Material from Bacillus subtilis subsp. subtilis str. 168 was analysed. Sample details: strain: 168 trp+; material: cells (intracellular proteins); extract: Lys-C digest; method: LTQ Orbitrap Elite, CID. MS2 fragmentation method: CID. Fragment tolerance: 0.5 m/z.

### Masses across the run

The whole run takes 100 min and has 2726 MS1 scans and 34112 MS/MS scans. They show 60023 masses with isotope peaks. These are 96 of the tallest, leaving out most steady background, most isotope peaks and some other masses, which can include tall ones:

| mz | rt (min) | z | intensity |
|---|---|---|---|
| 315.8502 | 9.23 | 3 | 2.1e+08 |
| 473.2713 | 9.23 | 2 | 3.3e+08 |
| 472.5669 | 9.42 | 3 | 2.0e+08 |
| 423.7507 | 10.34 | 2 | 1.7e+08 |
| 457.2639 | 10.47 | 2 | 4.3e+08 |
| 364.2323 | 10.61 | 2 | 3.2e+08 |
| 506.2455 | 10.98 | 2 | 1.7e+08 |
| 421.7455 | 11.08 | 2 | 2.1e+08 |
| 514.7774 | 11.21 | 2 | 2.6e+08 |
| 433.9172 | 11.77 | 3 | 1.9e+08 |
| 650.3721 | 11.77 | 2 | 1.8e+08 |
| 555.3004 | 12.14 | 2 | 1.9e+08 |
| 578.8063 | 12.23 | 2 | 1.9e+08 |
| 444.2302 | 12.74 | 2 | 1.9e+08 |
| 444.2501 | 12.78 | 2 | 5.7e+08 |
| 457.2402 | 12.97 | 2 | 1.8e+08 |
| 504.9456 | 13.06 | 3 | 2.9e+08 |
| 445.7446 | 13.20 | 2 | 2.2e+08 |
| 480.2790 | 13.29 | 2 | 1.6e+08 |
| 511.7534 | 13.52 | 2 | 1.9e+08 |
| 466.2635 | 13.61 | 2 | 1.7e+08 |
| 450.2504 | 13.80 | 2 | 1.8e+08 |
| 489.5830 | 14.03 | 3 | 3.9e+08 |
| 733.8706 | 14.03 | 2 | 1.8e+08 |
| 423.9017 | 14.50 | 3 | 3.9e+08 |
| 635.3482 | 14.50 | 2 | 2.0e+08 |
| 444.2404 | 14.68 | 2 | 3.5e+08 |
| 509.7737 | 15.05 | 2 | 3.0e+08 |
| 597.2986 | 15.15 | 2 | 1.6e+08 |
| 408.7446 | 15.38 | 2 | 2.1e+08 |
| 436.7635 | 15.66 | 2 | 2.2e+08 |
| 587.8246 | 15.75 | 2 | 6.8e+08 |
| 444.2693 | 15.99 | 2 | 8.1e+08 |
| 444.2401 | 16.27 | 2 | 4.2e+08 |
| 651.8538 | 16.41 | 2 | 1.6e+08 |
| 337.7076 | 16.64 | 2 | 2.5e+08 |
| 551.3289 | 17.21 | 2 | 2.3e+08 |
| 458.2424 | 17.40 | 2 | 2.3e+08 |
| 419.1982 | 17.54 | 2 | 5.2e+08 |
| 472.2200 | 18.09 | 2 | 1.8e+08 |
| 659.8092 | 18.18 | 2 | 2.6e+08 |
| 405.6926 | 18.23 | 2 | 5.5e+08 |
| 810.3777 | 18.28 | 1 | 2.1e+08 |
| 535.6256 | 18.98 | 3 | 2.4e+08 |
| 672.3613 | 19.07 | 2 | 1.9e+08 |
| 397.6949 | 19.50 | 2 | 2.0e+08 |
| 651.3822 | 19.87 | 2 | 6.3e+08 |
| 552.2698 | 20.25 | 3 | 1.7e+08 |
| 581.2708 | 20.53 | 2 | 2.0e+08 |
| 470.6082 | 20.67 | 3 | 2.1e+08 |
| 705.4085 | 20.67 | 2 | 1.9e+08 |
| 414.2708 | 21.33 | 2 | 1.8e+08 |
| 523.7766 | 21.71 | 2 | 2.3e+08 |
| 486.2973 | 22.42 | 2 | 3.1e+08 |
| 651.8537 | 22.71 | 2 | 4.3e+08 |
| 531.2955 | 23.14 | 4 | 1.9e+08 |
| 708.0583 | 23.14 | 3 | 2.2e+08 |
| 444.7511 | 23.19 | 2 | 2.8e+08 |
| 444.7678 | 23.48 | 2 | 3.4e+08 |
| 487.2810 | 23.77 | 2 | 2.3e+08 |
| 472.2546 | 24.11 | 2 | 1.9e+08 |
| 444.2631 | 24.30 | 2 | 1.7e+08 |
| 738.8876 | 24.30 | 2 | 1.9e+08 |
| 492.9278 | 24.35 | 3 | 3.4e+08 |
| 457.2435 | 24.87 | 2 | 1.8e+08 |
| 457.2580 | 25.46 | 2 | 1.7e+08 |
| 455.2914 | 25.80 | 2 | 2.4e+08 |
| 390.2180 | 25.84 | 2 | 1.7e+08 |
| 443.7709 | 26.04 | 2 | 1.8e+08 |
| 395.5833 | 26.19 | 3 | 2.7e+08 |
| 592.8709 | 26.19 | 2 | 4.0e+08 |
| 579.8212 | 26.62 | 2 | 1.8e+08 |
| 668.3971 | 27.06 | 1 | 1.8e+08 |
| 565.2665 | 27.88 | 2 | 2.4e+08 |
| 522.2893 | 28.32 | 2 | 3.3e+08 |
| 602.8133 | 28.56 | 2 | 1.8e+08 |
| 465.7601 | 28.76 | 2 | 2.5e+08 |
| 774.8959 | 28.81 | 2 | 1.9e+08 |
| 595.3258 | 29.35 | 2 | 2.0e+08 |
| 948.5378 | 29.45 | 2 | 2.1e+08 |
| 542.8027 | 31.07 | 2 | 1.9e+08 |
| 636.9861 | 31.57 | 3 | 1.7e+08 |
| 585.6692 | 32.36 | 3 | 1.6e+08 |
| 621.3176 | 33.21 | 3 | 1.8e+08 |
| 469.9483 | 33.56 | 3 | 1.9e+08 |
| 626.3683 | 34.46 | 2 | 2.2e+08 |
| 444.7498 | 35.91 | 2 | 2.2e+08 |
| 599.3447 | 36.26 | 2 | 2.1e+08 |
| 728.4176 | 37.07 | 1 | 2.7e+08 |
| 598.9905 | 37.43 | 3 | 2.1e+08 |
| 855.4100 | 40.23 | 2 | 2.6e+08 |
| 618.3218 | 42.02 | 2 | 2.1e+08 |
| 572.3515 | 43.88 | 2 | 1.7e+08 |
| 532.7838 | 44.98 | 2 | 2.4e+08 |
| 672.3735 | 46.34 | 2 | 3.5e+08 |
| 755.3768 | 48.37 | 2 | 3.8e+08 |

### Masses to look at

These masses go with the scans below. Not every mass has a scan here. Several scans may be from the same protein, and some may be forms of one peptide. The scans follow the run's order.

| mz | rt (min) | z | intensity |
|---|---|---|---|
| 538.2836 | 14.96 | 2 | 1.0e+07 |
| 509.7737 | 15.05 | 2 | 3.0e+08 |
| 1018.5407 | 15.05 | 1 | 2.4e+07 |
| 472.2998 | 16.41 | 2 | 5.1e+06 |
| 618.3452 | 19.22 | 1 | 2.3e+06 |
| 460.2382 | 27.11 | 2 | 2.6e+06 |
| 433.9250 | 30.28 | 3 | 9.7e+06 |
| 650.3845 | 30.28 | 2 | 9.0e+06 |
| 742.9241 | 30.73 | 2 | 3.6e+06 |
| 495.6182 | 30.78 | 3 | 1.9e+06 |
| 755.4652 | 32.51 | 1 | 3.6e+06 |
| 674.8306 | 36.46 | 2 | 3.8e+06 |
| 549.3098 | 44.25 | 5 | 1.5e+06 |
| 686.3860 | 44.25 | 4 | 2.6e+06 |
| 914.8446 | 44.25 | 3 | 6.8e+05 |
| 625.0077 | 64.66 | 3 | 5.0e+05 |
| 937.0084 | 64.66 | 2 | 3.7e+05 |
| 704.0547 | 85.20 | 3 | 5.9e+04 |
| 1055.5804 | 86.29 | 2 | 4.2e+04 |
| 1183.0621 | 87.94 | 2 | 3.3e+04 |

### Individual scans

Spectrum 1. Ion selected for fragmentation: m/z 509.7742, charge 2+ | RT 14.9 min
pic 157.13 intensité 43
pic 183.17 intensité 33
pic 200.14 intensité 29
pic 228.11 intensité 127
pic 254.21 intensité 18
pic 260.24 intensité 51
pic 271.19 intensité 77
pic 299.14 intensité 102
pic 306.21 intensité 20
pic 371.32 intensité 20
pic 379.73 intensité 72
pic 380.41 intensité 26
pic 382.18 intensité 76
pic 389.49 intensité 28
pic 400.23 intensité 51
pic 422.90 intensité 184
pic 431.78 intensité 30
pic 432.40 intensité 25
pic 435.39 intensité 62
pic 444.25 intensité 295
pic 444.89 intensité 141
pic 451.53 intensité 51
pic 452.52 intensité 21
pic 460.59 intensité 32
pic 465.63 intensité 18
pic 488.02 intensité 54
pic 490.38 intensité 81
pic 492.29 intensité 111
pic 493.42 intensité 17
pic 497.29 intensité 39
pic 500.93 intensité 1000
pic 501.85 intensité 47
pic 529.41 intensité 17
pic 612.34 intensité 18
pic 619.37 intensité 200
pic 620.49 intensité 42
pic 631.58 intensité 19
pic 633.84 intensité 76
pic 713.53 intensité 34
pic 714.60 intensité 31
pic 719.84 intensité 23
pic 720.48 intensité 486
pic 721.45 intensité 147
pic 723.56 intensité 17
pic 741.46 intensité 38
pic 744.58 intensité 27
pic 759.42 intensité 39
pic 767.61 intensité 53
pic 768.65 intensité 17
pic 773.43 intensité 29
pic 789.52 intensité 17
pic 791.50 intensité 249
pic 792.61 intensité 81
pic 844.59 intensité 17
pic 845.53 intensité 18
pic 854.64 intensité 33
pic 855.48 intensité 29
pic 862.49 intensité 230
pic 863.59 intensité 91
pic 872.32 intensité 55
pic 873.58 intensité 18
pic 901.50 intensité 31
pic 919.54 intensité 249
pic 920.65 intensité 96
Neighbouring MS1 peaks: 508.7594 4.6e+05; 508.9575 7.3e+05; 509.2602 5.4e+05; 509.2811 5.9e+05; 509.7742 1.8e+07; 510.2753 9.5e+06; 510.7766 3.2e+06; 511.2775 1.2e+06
Leading candidate: VGAATETELK
Assignment confidence: confident, 99%
From: Chaperonin GroEL (groEL, P28598)
Fragment assignments: 157.13 [b2] | 200.14 [a3] | 228.11 [b3] | 260.24 [y2] | 271.19 [a4] | 299.14 [b4] | 382.18 [b5-18] | 400.23 [b5] | 422.90 [y8-18^2+] | 431.78 [y8^2+] | 490.38 [y4] | 500.93 [precursor-18^2+] | 619.37 [y5] | 620.49 [y5 M+1] | 720.48 [y6] | 721.45 [y6 M+1] | 741.46 [b8-18] | 759.42 [b8] | 773.43 [y7-18] | 791.50 [y7] | 792.61 [y7 M+1] | 862.49 [y8] | 863.59 [y8 M+1] | 901.50 [y9-18] | 919.54 [y9] | 920.65 [y9 M+1]

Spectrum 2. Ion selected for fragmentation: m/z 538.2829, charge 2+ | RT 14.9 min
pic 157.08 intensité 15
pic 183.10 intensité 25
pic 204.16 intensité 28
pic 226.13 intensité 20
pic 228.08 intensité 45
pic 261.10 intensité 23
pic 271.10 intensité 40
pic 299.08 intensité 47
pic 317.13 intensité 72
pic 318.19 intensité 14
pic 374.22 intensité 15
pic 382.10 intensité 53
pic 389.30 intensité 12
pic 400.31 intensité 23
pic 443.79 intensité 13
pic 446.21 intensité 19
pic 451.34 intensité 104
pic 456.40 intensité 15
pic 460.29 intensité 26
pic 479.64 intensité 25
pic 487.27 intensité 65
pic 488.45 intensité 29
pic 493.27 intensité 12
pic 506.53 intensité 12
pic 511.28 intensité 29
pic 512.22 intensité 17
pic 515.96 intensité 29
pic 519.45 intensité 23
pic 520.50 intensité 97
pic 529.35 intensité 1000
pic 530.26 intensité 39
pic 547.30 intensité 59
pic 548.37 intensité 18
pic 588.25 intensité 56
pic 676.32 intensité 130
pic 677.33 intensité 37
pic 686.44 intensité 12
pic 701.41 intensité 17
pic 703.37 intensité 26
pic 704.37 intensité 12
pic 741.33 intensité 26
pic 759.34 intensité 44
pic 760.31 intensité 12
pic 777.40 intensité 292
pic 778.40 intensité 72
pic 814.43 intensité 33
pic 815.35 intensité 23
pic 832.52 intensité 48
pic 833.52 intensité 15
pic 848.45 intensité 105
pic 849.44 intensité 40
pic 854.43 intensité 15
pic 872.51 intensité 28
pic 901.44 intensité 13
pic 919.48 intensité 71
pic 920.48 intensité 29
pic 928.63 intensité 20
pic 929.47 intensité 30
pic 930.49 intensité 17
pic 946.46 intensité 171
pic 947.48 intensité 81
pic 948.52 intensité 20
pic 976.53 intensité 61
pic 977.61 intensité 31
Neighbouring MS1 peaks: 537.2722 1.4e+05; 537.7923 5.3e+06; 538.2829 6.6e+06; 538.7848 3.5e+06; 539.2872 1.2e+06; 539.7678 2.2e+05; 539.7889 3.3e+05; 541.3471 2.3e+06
Leading candidate: no reliable match

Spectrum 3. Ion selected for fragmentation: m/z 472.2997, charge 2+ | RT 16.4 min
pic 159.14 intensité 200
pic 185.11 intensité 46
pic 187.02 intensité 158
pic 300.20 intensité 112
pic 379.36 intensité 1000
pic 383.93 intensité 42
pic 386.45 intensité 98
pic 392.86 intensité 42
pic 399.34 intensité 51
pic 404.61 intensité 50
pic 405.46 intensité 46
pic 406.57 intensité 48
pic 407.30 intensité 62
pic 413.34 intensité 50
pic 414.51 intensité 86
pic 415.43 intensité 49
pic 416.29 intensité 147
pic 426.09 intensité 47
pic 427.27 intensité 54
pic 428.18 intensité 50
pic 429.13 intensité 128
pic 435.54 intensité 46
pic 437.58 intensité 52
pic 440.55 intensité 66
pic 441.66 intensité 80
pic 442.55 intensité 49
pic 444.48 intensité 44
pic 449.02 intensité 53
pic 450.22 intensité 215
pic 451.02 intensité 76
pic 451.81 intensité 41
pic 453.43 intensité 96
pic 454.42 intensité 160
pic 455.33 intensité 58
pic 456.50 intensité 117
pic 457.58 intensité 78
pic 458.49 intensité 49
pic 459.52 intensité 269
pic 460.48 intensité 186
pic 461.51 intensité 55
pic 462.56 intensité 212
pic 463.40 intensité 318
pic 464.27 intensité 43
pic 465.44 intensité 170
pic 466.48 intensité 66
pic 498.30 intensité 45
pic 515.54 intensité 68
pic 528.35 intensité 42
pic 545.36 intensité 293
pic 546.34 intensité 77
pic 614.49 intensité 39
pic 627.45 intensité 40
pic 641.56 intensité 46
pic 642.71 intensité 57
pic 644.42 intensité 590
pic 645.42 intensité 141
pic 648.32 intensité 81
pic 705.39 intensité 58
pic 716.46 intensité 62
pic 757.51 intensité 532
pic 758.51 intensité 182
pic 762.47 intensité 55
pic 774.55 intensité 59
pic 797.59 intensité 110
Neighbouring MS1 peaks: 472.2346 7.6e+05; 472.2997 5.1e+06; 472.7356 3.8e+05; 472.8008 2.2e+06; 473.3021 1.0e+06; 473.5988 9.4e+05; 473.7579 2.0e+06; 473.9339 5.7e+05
Leading candidate: SVIVERLK
Assignment confidence: confident, 99%
From: Chaperonin GroEL (groEL, P28598)
Fragment assignments: 159.14 [a2] | 187.02 [b2] | 300.20 [b3] | 379.36 [y6^2+] | 416.29 [y3] | 463.40 [precursor-18^2+] | 545.36 [y4] | 546.34 [y4 M+1] | 627.45 [y5-17] | 644.42 [y5] | 645.42 [y5 M+1] | 757.51 [y6] | 758.51 [y6 M+1] | 797.59 [b7]

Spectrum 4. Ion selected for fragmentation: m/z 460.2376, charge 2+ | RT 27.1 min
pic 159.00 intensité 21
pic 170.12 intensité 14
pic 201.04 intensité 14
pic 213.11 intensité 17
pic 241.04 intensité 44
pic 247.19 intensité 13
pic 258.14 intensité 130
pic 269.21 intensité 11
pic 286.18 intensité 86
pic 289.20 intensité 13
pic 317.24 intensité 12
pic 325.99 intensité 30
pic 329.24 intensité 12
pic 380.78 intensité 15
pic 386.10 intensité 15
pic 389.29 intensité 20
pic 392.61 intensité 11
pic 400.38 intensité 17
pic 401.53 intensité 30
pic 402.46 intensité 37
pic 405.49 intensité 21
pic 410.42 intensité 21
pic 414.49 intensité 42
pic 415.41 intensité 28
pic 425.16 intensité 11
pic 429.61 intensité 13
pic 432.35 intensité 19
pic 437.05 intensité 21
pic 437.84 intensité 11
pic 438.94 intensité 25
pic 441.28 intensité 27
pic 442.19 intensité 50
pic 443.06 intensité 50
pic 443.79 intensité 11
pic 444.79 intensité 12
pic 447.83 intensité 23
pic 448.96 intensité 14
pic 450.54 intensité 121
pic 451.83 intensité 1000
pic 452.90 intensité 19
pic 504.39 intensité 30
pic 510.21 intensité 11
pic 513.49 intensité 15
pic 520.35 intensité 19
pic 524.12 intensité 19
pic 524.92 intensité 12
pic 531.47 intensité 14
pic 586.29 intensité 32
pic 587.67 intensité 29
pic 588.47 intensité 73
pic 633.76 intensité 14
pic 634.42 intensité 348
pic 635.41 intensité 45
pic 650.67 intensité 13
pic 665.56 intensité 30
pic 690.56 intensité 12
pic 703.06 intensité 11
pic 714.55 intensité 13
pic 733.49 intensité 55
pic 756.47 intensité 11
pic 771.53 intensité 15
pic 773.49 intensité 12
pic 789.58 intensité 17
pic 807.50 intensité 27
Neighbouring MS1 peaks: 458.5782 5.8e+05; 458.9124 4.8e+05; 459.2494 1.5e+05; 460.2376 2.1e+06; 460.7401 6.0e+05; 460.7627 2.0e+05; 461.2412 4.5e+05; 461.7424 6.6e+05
Leading candidate: WVNMIEK
Assignment confidence: fairly confident, 95%
From: Chaperonin GroEL (groEL, P28598)
Fragment assignments: 258.14 [a2 or y2-18] | 286.18 [b2] | 389.29 [y3] | 634.42 [y5] | 635.41 [y5 M+1] | 733.49 [y6]

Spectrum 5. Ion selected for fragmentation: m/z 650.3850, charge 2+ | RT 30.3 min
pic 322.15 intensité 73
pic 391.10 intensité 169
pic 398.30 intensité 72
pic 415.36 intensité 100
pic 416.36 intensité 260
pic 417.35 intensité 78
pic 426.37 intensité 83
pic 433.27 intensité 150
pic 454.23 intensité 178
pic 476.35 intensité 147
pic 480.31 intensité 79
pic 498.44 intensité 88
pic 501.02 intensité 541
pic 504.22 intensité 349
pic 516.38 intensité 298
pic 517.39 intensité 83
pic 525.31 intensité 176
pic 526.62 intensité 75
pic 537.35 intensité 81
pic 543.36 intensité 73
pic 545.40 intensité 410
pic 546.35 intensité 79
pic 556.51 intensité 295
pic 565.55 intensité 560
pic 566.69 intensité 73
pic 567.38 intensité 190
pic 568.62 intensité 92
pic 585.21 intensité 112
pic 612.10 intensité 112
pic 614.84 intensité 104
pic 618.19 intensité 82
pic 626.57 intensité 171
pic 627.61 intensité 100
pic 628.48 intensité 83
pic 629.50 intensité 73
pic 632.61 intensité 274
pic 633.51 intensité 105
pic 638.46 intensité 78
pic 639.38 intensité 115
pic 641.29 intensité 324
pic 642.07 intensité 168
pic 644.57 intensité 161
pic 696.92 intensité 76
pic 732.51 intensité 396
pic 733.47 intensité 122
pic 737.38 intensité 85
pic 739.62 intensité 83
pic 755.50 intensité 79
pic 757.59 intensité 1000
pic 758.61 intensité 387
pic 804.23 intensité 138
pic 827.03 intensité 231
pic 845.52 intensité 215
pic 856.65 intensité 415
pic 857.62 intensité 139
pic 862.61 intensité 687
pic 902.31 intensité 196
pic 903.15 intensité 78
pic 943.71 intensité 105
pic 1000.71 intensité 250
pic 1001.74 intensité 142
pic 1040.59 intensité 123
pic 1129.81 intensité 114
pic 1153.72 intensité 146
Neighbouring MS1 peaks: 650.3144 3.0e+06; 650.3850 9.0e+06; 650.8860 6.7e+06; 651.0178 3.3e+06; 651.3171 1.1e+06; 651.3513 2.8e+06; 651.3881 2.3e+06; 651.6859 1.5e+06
Relative to scan 3, the neutral mass is about 356.17 Da heavier. The peaks in common include that scan's y3, y4, y5 and y6. Moved by the same mass: scan 3's b2 to 543.36 (b6 here), b7 to 1153.72 (b11 here).
Leading candidate: GLEGSVIVERLK
Assignment confidence: confident, 99%
From: Chaperonin GroEL (groEL, P28598)
Fragment assignments: 398.30 [y3-18] | 416.36 [y3] | 417.35 [y3 M+1] | 426.37 [b5-18] | 501.02 [y9^2+] | 525.31 [b6-18] | 543.36 [b6] | 545.40 [y4] | 546.35 [y4 M+1] | 565.55 [y10^2+] | 638.46 [b7-18] | 641.29 [precursor-18^2+] | 644.57 [y5] | 755.50 [b8] | 757.59 [y6] | 758.61 [y6 M+1] | 856.65 [y7] | 857.62 [y7 M+1] | 943.71 [y8] | 1000.71 [y9] | 1001.74 [y9 M+1] | 1040.59 [b10] | 1129.81 [y10] | 1153.72 [b11]

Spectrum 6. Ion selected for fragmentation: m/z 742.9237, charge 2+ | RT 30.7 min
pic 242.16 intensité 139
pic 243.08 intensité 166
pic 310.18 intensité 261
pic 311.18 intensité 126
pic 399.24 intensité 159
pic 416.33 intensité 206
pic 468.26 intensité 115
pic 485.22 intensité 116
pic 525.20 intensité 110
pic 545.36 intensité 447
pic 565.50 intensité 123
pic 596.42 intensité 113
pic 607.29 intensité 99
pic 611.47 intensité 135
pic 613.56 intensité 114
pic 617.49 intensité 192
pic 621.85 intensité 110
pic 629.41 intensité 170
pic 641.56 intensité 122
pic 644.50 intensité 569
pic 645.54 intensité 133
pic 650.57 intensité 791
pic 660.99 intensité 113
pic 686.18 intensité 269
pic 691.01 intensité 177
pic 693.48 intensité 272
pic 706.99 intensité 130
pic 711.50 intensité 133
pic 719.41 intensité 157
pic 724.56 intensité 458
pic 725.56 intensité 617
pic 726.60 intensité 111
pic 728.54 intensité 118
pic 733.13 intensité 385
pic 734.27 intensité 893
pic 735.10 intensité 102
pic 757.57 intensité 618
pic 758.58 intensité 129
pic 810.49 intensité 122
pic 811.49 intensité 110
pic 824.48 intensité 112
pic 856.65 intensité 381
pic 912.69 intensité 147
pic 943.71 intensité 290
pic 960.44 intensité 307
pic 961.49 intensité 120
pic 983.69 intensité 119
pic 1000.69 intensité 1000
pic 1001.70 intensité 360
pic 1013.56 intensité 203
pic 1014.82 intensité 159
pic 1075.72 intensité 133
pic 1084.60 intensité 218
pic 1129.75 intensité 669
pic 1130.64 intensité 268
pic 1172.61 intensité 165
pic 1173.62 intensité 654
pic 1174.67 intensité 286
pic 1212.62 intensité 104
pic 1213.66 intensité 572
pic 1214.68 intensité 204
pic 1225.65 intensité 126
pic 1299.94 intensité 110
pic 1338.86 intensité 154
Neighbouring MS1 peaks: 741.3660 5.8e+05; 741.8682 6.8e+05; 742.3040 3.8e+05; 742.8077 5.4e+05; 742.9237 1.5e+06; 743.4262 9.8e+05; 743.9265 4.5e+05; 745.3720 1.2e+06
Relative to scan 5, the neutral mass is about 185.08 Da heavier. Recurring here: that scan's y4, y5, y6, y7, y8, y9, y10 and y10^2+. Shifted by that mass: that scan's b6 to 728.54 (b8 here), b10 to 1225.65 (b12 here), b11 to 1338.86 (b13 here).
Leading candidate: NAGLEGSVIVERLK
Assignment confidence: confident, 99%
From: Chaperonin GroEL (groEL, P28598)
Fragment assignments: 243.08 [b3] | 416.33 [y3] | 468.26 [b5-17] | 485.22 [b5] | 545.36 [y4] | 565.50 [y10^2+] | 629.41 [b7] | 644.50 [y5] | 645.54 [y5 M+1] | 650.57 [y12^2+] | 686.18 [y13^2+] | 711.50 [b8-17] | 728.54 [b8] | 734.27 [precursor-18^2+] | 757.57 [y6] | 758.58 [y6 M+1] | 824.48 [b9-17] | 856.65 [y7] | 943.71 [y8] | 983.69 [y9-17] | 1000.69 [y9] | 1001.70 [y9 M+1] | 1129.75 [y10] | 1130.64 [y10 M+1] | 1225.65 [b12] | 1299.94 [y12] | 1338.86 [b13]

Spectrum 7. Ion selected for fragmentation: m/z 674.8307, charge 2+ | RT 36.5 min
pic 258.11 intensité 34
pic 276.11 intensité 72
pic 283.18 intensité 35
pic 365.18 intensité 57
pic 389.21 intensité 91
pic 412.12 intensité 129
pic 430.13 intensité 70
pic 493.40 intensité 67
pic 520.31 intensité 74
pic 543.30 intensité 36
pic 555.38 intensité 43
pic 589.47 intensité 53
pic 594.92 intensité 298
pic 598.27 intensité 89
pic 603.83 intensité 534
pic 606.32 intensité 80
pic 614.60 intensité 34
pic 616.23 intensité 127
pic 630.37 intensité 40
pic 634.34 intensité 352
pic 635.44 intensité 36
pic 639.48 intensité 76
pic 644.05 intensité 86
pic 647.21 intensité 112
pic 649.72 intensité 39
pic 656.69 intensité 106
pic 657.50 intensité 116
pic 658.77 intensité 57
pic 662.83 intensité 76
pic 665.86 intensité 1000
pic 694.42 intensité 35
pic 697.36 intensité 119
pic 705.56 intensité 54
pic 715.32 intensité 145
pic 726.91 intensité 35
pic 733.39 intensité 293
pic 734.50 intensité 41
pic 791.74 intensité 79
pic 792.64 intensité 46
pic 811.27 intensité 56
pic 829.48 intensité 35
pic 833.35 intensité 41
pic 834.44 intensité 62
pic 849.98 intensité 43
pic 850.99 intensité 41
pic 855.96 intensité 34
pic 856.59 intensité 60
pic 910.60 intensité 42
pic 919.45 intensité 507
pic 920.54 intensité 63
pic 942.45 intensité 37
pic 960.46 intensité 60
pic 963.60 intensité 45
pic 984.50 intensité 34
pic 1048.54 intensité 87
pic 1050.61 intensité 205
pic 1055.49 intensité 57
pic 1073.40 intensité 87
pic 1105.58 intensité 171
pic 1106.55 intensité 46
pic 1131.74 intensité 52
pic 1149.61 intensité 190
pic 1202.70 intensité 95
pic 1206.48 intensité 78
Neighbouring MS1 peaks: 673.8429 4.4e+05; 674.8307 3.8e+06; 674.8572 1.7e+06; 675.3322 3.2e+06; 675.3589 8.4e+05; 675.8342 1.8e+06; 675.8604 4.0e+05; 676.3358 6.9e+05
Against scan 4, this peptide measures about 429.19 Da heavier. Shared peaks include that scan's y3, y5 and y6. Shifted by that mass: that scan's b2 to 715.32 (b7 here).
Leading candidate: AATGEWVNMIEK
Assignment confidence: confident, 99%
From: Chaperonin GroEL (groEL, P28598)
Fragment assignments: 258.11 [y2-18] | 276.11 [y2] | 283.18 [b4-18] | 389.21 [y3] | 412.12 [b5-18] | 430.13 [b5] | 520.31 [y4] | 594.92 [y10-18^2+] | 598.27 [b6-18] | 603.83 [y10^2+] | 616.23 [b6] | 634.34 [y5] | 635.44 [y5 M+1] | 639.48 [y11^2+] | 665.86 [precursor-18^2+] | 697.36 [b7-18] | 715.32 [b7] | 733.39 [y6] | 734.50 [y6 M+1] | 811.27 [b8-18] | 829.48 [b8] | 919.45 [y7] | 920.54 [y7 M+1] | 942.45 [b9-18] | 960.46 [b9] | 1048.54 [y8] | 1055.49 [b10-18] | 1073.40 [b10] | 1105.58 [y9] | 1106.55 [y9 M+1] | 1206.48 [y10]

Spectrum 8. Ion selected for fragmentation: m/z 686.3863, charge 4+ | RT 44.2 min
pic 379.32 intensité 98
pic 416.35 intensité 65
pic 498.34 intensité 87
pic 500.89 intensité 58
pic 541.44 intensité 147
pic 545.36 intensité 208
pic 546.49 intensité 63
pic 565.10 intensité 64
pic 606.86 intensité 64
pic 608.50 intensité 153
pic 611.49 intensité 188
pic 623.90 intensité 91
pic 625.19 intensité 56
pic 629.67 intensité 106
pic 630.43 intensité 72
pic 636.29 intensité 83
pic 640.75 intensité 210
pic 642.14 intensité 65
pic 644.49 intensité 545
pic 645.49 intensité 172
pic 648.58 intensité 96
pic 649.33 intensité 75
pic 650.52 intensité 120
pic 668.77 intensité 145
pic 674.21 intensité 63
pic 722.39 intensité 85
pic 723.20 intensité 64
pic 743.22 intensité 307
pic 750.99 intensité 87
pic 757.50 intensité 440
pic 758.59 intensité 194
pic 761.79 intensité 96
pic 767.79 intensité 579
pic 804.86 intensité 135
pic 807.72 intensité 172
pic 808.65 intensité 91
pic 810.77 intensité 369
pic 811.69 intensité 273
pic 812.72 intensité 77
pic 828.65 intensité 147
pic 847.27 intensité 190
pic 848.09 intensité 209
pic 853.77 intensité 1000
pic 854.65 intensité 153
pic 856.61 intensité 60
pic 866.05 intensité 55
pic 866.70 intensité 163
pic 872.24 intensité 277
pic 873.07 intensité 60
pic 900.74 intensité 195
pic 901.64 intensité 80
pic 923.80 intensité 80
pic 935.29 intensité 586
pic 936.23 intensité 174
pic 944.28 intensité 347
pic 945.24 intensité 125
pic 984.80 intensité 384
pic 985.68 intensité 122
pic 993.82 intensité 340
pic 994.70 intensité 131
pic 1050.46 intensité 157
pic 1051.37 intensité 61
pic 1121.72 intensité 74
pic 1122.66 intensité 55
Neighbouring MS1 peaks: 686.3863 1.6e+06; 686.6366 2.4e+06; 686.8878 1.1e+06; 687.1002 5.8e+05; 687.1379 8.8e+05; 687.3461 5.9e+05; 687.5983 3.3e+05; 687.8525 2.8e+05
Against scan 6, the neutral mass is about 1257.68 Da heavier. The peaks in common include that scan's y3, y4, y5, y6, y7 and y12^2+.
Leading candidate: ALEEPIRQIAHNAGLEGSVIVERLK
Assignment confidence: confident, 99%
From: Chaperonin GroEL (groEL, P28598)
Fragment assignments: 379.32 [y6^2+] | 416.35 [y3] | 541.44 [y15^3+] | 545.36 [y4] | 546.49 [y4 M+1] | 644.49 [y5] | 645.49 [y5 M+1] | 650.52 [y12^2+] | 722.39 [b13^2+] | 743.22 [y14^2+] | 750.99 [b14^2+] | 757.50 [y6] | 758.59 [y6 M+1] | 767.79 [y21^3+] | 807.72 [b15^2+] | 810.77 [y22^3+] | 828.65 [b23^3+] | 847.27 [y16^2+] | 853.77 [y23^3+] | 856.61 [y7] | 872.24 [b16^2+] | 900.74 [b17^2+] | 935.29 [b18-18^2+] | 944.28 [b18^2+] | 984.80 [b19-18^2+] | 993.82 [b19^2+] | 1050.46 [b9 or b20^2+] | 1121.72 [b10] | 1122.66 [b10 M+1]

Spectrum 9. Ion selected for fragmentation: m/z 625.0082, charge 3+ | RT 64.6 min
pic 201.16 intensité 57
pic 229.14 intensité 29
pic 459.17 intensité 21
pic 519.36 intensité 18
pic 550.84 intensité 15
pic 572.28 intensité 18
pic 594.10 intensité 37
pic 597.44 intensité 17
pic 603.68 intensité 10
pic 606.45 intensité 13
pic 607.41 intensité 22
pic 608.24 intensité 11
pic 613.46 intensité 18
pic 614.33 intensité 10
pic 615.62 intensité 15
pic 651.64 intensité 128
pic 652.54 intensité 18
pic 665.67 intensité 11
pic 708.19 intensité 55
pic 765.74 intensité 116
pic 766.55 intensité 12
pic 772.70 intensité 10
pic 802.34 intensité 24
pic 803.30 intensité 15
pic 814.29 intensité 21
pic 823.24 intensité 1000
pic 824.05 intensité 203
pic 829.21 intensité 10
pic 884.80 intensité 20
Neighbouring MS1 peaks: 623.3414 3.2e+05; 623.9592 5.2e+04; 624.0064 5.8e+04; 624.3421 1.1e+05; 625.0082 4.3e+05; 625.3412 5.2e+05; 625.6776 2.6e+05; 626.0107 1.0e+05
Leading candidate: DIDDLDSLNPFLRLVK
Assignment confidence: fairly confident, 90%
From: Proline dehydrogenase 2 (putB, P94390)
Fragment assignments: 201.16 [a2] | 229.14 [b2] | 459.17 [b4] | 594.10 [y10^2+] | 651.64 [y11^2+] | 708.19 [y12^2+] | 765.74 [y13^2+] | 823.24 [y14^2+]

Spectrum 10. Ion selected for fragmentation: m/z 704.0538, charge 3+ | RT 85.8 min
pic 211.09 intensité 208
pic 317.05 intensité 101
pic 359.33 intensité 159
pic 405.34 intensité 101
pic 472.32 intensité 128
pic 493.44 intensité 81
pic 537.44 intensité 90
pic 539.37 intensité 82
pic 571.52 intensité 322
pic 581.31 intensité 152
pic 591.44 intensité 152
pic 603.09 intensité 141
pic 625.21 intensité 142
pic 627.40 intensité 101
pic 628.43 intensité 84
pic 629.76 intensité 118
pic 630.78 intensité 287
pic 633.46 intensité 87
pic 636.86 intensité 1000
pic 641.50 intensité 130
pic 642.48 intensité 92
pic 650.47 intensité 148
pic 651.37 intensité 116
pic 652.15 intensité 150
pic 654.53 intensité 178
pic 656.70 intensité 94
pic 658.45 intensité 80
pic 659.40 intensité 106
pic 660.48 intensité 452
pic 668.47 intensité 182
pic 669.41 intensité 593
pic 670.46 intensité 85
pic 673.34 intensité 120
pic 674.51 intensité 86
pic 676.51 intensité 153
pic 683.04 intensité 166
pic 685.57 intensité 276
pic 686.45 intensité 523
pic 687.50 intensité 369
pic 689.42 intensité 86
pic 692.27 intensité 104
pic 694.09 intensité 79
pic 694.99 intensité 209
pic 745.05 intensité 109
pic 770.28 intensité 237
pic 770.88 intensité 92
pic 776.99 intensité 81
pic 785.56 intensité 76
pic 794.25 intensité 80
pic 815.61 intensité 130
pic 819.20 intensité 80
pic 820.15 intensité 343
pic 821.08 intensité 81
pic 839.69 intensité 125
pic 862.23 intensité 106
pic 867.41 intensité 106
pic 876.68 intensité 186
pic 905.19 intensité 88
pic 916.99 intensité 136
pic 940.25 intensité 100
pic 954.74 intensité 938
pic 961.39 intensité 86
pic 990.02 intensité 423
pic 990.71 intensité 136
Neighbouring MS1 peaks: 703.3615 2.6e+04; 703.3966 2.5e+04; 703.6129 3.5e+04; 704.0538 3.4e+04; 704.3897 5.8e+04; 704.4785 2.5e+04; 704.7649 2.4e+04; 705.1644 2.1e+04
Leading candidate: VAAVEAEGDAQTGINIVLRAL
Assignment confidence: fairly confident, 85%
Next best: anything else (doubtful, 15%)
From: Chaperonin GroEL (groEL, P28598)
Fragment assignments: 359.33 [y3] | 472.32 [y4] | 571.52 [y5] | 785.56 [y15^2+] | 820.15 [b17^2+] | 876.68 [b18^2+ or y17-18^2+] | 954.74 [b19^2+] | 990.02 [b20^2+]

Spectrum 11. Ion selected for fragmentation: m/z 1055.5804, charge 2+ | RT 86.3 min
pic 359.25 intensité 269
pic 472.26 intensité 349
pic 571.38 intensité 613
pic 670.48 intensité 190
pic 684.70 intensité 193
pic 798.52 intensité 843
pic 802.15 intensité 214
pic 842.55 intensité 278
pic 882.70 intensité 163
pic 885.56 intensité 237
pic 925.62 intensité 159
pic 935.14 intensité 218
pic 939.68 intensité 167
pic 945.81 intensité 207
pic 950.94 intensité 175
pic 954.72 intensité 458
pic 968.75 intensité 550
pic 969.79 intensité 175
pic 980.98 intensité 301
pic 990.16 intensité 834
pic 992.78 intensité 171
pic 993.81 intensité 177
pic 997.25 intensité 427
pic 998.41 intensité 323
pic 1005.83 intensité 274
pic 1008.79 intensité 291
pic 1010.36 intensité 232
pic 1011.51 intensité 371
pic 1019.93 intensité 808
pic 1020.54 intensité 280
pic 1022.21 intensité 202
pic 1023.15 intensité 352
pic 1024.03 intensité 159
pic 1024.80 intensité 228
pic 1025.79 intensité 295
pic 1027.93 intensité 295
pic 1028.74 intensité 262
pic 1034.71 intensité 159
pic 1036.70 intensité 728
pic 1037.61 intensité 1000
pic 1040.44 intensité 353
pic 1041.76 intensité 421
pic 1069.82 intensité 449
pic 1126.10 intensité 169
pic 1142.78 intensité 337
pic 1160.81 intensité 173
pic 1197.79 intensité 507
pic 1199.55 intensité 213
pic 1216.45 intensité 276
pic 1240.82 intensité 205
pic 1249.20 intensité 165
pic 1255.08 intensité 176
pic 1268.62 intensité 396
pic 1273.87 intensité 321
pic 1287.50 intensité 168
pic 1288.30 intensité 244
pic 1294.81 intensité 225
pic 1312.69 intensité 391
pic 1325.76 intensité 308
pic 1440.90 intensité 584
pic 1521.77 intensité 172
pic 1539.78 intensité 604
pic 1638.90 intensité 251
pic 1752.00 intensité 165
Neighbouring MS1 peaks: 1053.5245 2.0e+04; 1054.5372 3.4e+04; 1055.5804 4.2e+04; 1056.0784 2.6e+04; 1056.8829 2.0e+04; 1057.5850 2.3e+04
Same neutral mass as scan 10, in a different charge state. Recurring here: scan 10's b19^2+, b20^2+, y3, y4 and y5.
Leading candidate: VAAVEAEGDAQTGINIVLRAL
Assignment confidence: confident, 99%
From: Chaperonin GroEL (groEL, P28598)
Fragment assignments: 359.25 [y3] | 472.26 [y4] | 571.38 [y5] | 670.48 [b7] | 684.70 [y6] | 798.52 [y7] | 842.55 [b9] | 885.56 [y17^2+ or a10] | 935.14 [y18^2+] | 954.72 [b19^2+] | 968.75 [y9] | 969.79 [y9 M+1] | 990.16 [b20^2+] | 1041.76 [b11] | 1069.82 [y10] | 1142.78 [b12] | 1197.79 [y11] | 1199.55 [b13] | 1268.62 [y12] | 1294.81 [b14-18] | 1312.69 [b14] | 1440.90 [y14] | 1521.77 [b16-18] | 1539.78 [b16] | 1638.90 [b17] | 1752.00 [b18]

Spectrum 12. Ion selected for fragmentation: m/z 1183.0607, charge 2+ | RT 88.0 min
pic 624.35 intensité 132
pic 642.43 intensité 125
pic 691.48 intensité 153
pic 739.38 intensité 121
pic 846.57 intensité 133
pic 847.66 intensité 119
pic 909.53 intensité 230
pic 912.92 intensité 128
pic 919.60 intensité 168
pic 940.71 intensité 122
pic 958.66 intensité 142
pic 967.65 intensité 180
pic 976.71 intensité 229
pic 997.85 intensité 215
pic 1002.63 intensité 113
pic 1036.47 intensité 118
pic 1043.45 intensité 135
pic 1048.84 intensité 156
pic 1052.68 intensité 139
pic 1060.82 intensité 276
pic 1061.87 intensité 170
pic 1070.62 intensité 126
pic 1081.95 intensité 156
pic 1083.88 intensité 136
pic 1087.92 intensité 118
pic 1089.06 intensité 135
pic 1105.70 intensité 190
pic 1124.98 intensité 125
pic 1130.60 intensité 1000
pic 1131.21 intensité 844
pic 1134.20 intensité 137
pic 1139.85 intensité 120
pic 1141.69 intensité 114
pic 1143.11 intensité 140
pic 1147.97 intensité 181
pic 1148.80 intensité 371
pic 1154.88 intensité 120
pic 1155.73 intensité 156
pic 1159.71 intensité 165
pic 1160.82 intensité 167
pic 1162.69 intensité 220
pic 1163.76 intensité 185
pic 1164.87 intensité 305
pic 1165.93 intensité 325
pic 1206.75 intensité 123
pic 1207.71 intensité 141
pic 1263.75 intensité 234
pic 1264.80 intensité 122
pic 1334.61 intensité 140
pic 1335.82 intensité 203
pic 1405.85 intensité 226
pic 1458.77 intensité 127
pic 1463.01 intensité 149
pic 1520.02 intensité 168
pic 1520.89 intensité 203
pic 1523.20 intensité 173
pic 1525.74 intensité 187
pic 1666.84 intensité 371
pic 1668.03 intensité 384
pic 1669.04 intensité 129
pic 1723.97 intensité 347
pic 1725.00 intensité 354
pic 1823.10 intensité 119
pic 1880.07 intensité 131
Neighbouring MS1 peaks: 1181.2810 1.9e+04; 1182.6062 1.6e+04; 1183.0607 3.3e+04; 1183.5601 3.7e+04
Leading candidate: NEEIGVGFNAATGEWVNM[+57.0215]IEK
Assignment confidence: tentative, 40%
Next best: NEEIGVGFNAATGEWVNMIE[+57.0215]K (doubtful, 25%); NEEIGVGFNAATGE[+57.0215]WVNMIEK (doubtful, 5%); anything else (doubtful, 30%)
The fragments leave the site open.
From: Chaperonin GroEL (groEL, P28598), if the peptide is right
Fragment assignments (top candidate): 624.35 [b6-18] | 642.43 [b6] | 691.48 [y5] | 846.57 [b8] | 940.71 [y17^2+] | 958.66 [y7-18] | 976.71 [y7] | 1105.70 [y8] | 1162.69 [y9] | 1163.76 [y9 M+1] | 1263.75 [y10] | 1264.80 [y10 M+1] | 1405.85 [y12] | 1666.84 [y14] | 1668.03 [y14 M+1] | 1723.97 [y15] | 1725.00 [y15 M+1] | 1823.10 [y16] | 1880.07 [y17]

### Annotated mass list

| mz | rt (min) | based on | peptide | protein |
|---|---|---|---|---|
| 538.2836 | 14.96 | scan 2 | not assigned | - |
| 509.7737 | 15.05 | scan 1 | VGAATETELK | groEL |
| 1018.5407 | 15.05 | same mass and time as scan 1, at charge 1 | VGAATETELK | groEL |
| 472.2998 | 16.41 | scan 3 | SVIVERLK | groEL |
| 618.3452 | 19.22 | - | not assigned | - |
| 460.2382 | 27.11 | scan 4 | WVNMIEK | groEL |
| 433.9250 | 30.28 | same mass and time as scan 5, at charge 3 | GLEGSVIVERLK | groEL |
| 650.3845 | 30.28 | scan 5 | GLEGSVIVERLK | groEL |
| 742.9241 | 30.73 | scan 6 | NAGLEGSVIVERLK | groEL |
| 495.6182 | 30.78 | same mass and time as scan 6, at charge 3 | NAGLEGSVIVERLK | groEL |
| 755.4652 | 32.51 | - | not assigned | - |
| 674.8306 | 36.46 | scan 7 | AATGEWVNMIEK | groEL |
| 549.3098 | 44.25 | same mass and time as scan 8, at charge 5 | ALEEPIRQIAHNAGLEGSVIVERLK | groEL |
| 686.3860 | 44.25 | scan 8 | ALEEPIRQIAHNAGLEGSVIVERLK | groEL |
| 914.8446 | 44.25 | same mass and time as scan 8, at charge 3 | ALEEPIRQIAHNAGLEGSVIVERLK | groEL |
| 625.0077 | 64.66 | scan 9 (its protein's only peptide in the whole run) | DIDDLDSLNPFLRLVK | putB (rests on one peptide) |
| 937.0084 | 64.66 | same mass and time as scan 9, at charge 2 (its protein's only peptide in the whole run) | DIDDLDSLNPFLRLVK | putB (rests on one peptide) |
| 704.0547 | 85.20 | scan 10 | VAAVEAEGDAQTGINIVLRAL | groEL |
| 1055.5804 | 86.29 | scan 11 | VAAVEAEGDAQTGINIVLRAL | groEL |
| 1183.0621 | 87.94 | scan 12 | NEEIGVGFNAATGEWVNM[+57.0215]IEK (only a guess) | groEL, if the peptide is right |

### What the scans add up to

- Scans 1, 3, 4, 5, 6, 7, 8, 10 and 11: 8 peptides of Chaperonin GroEL (groEL, P28598). These scans cover residues 379-388, 424-467 and 477-488 of its 544 residues. Scan 12 may belong here too.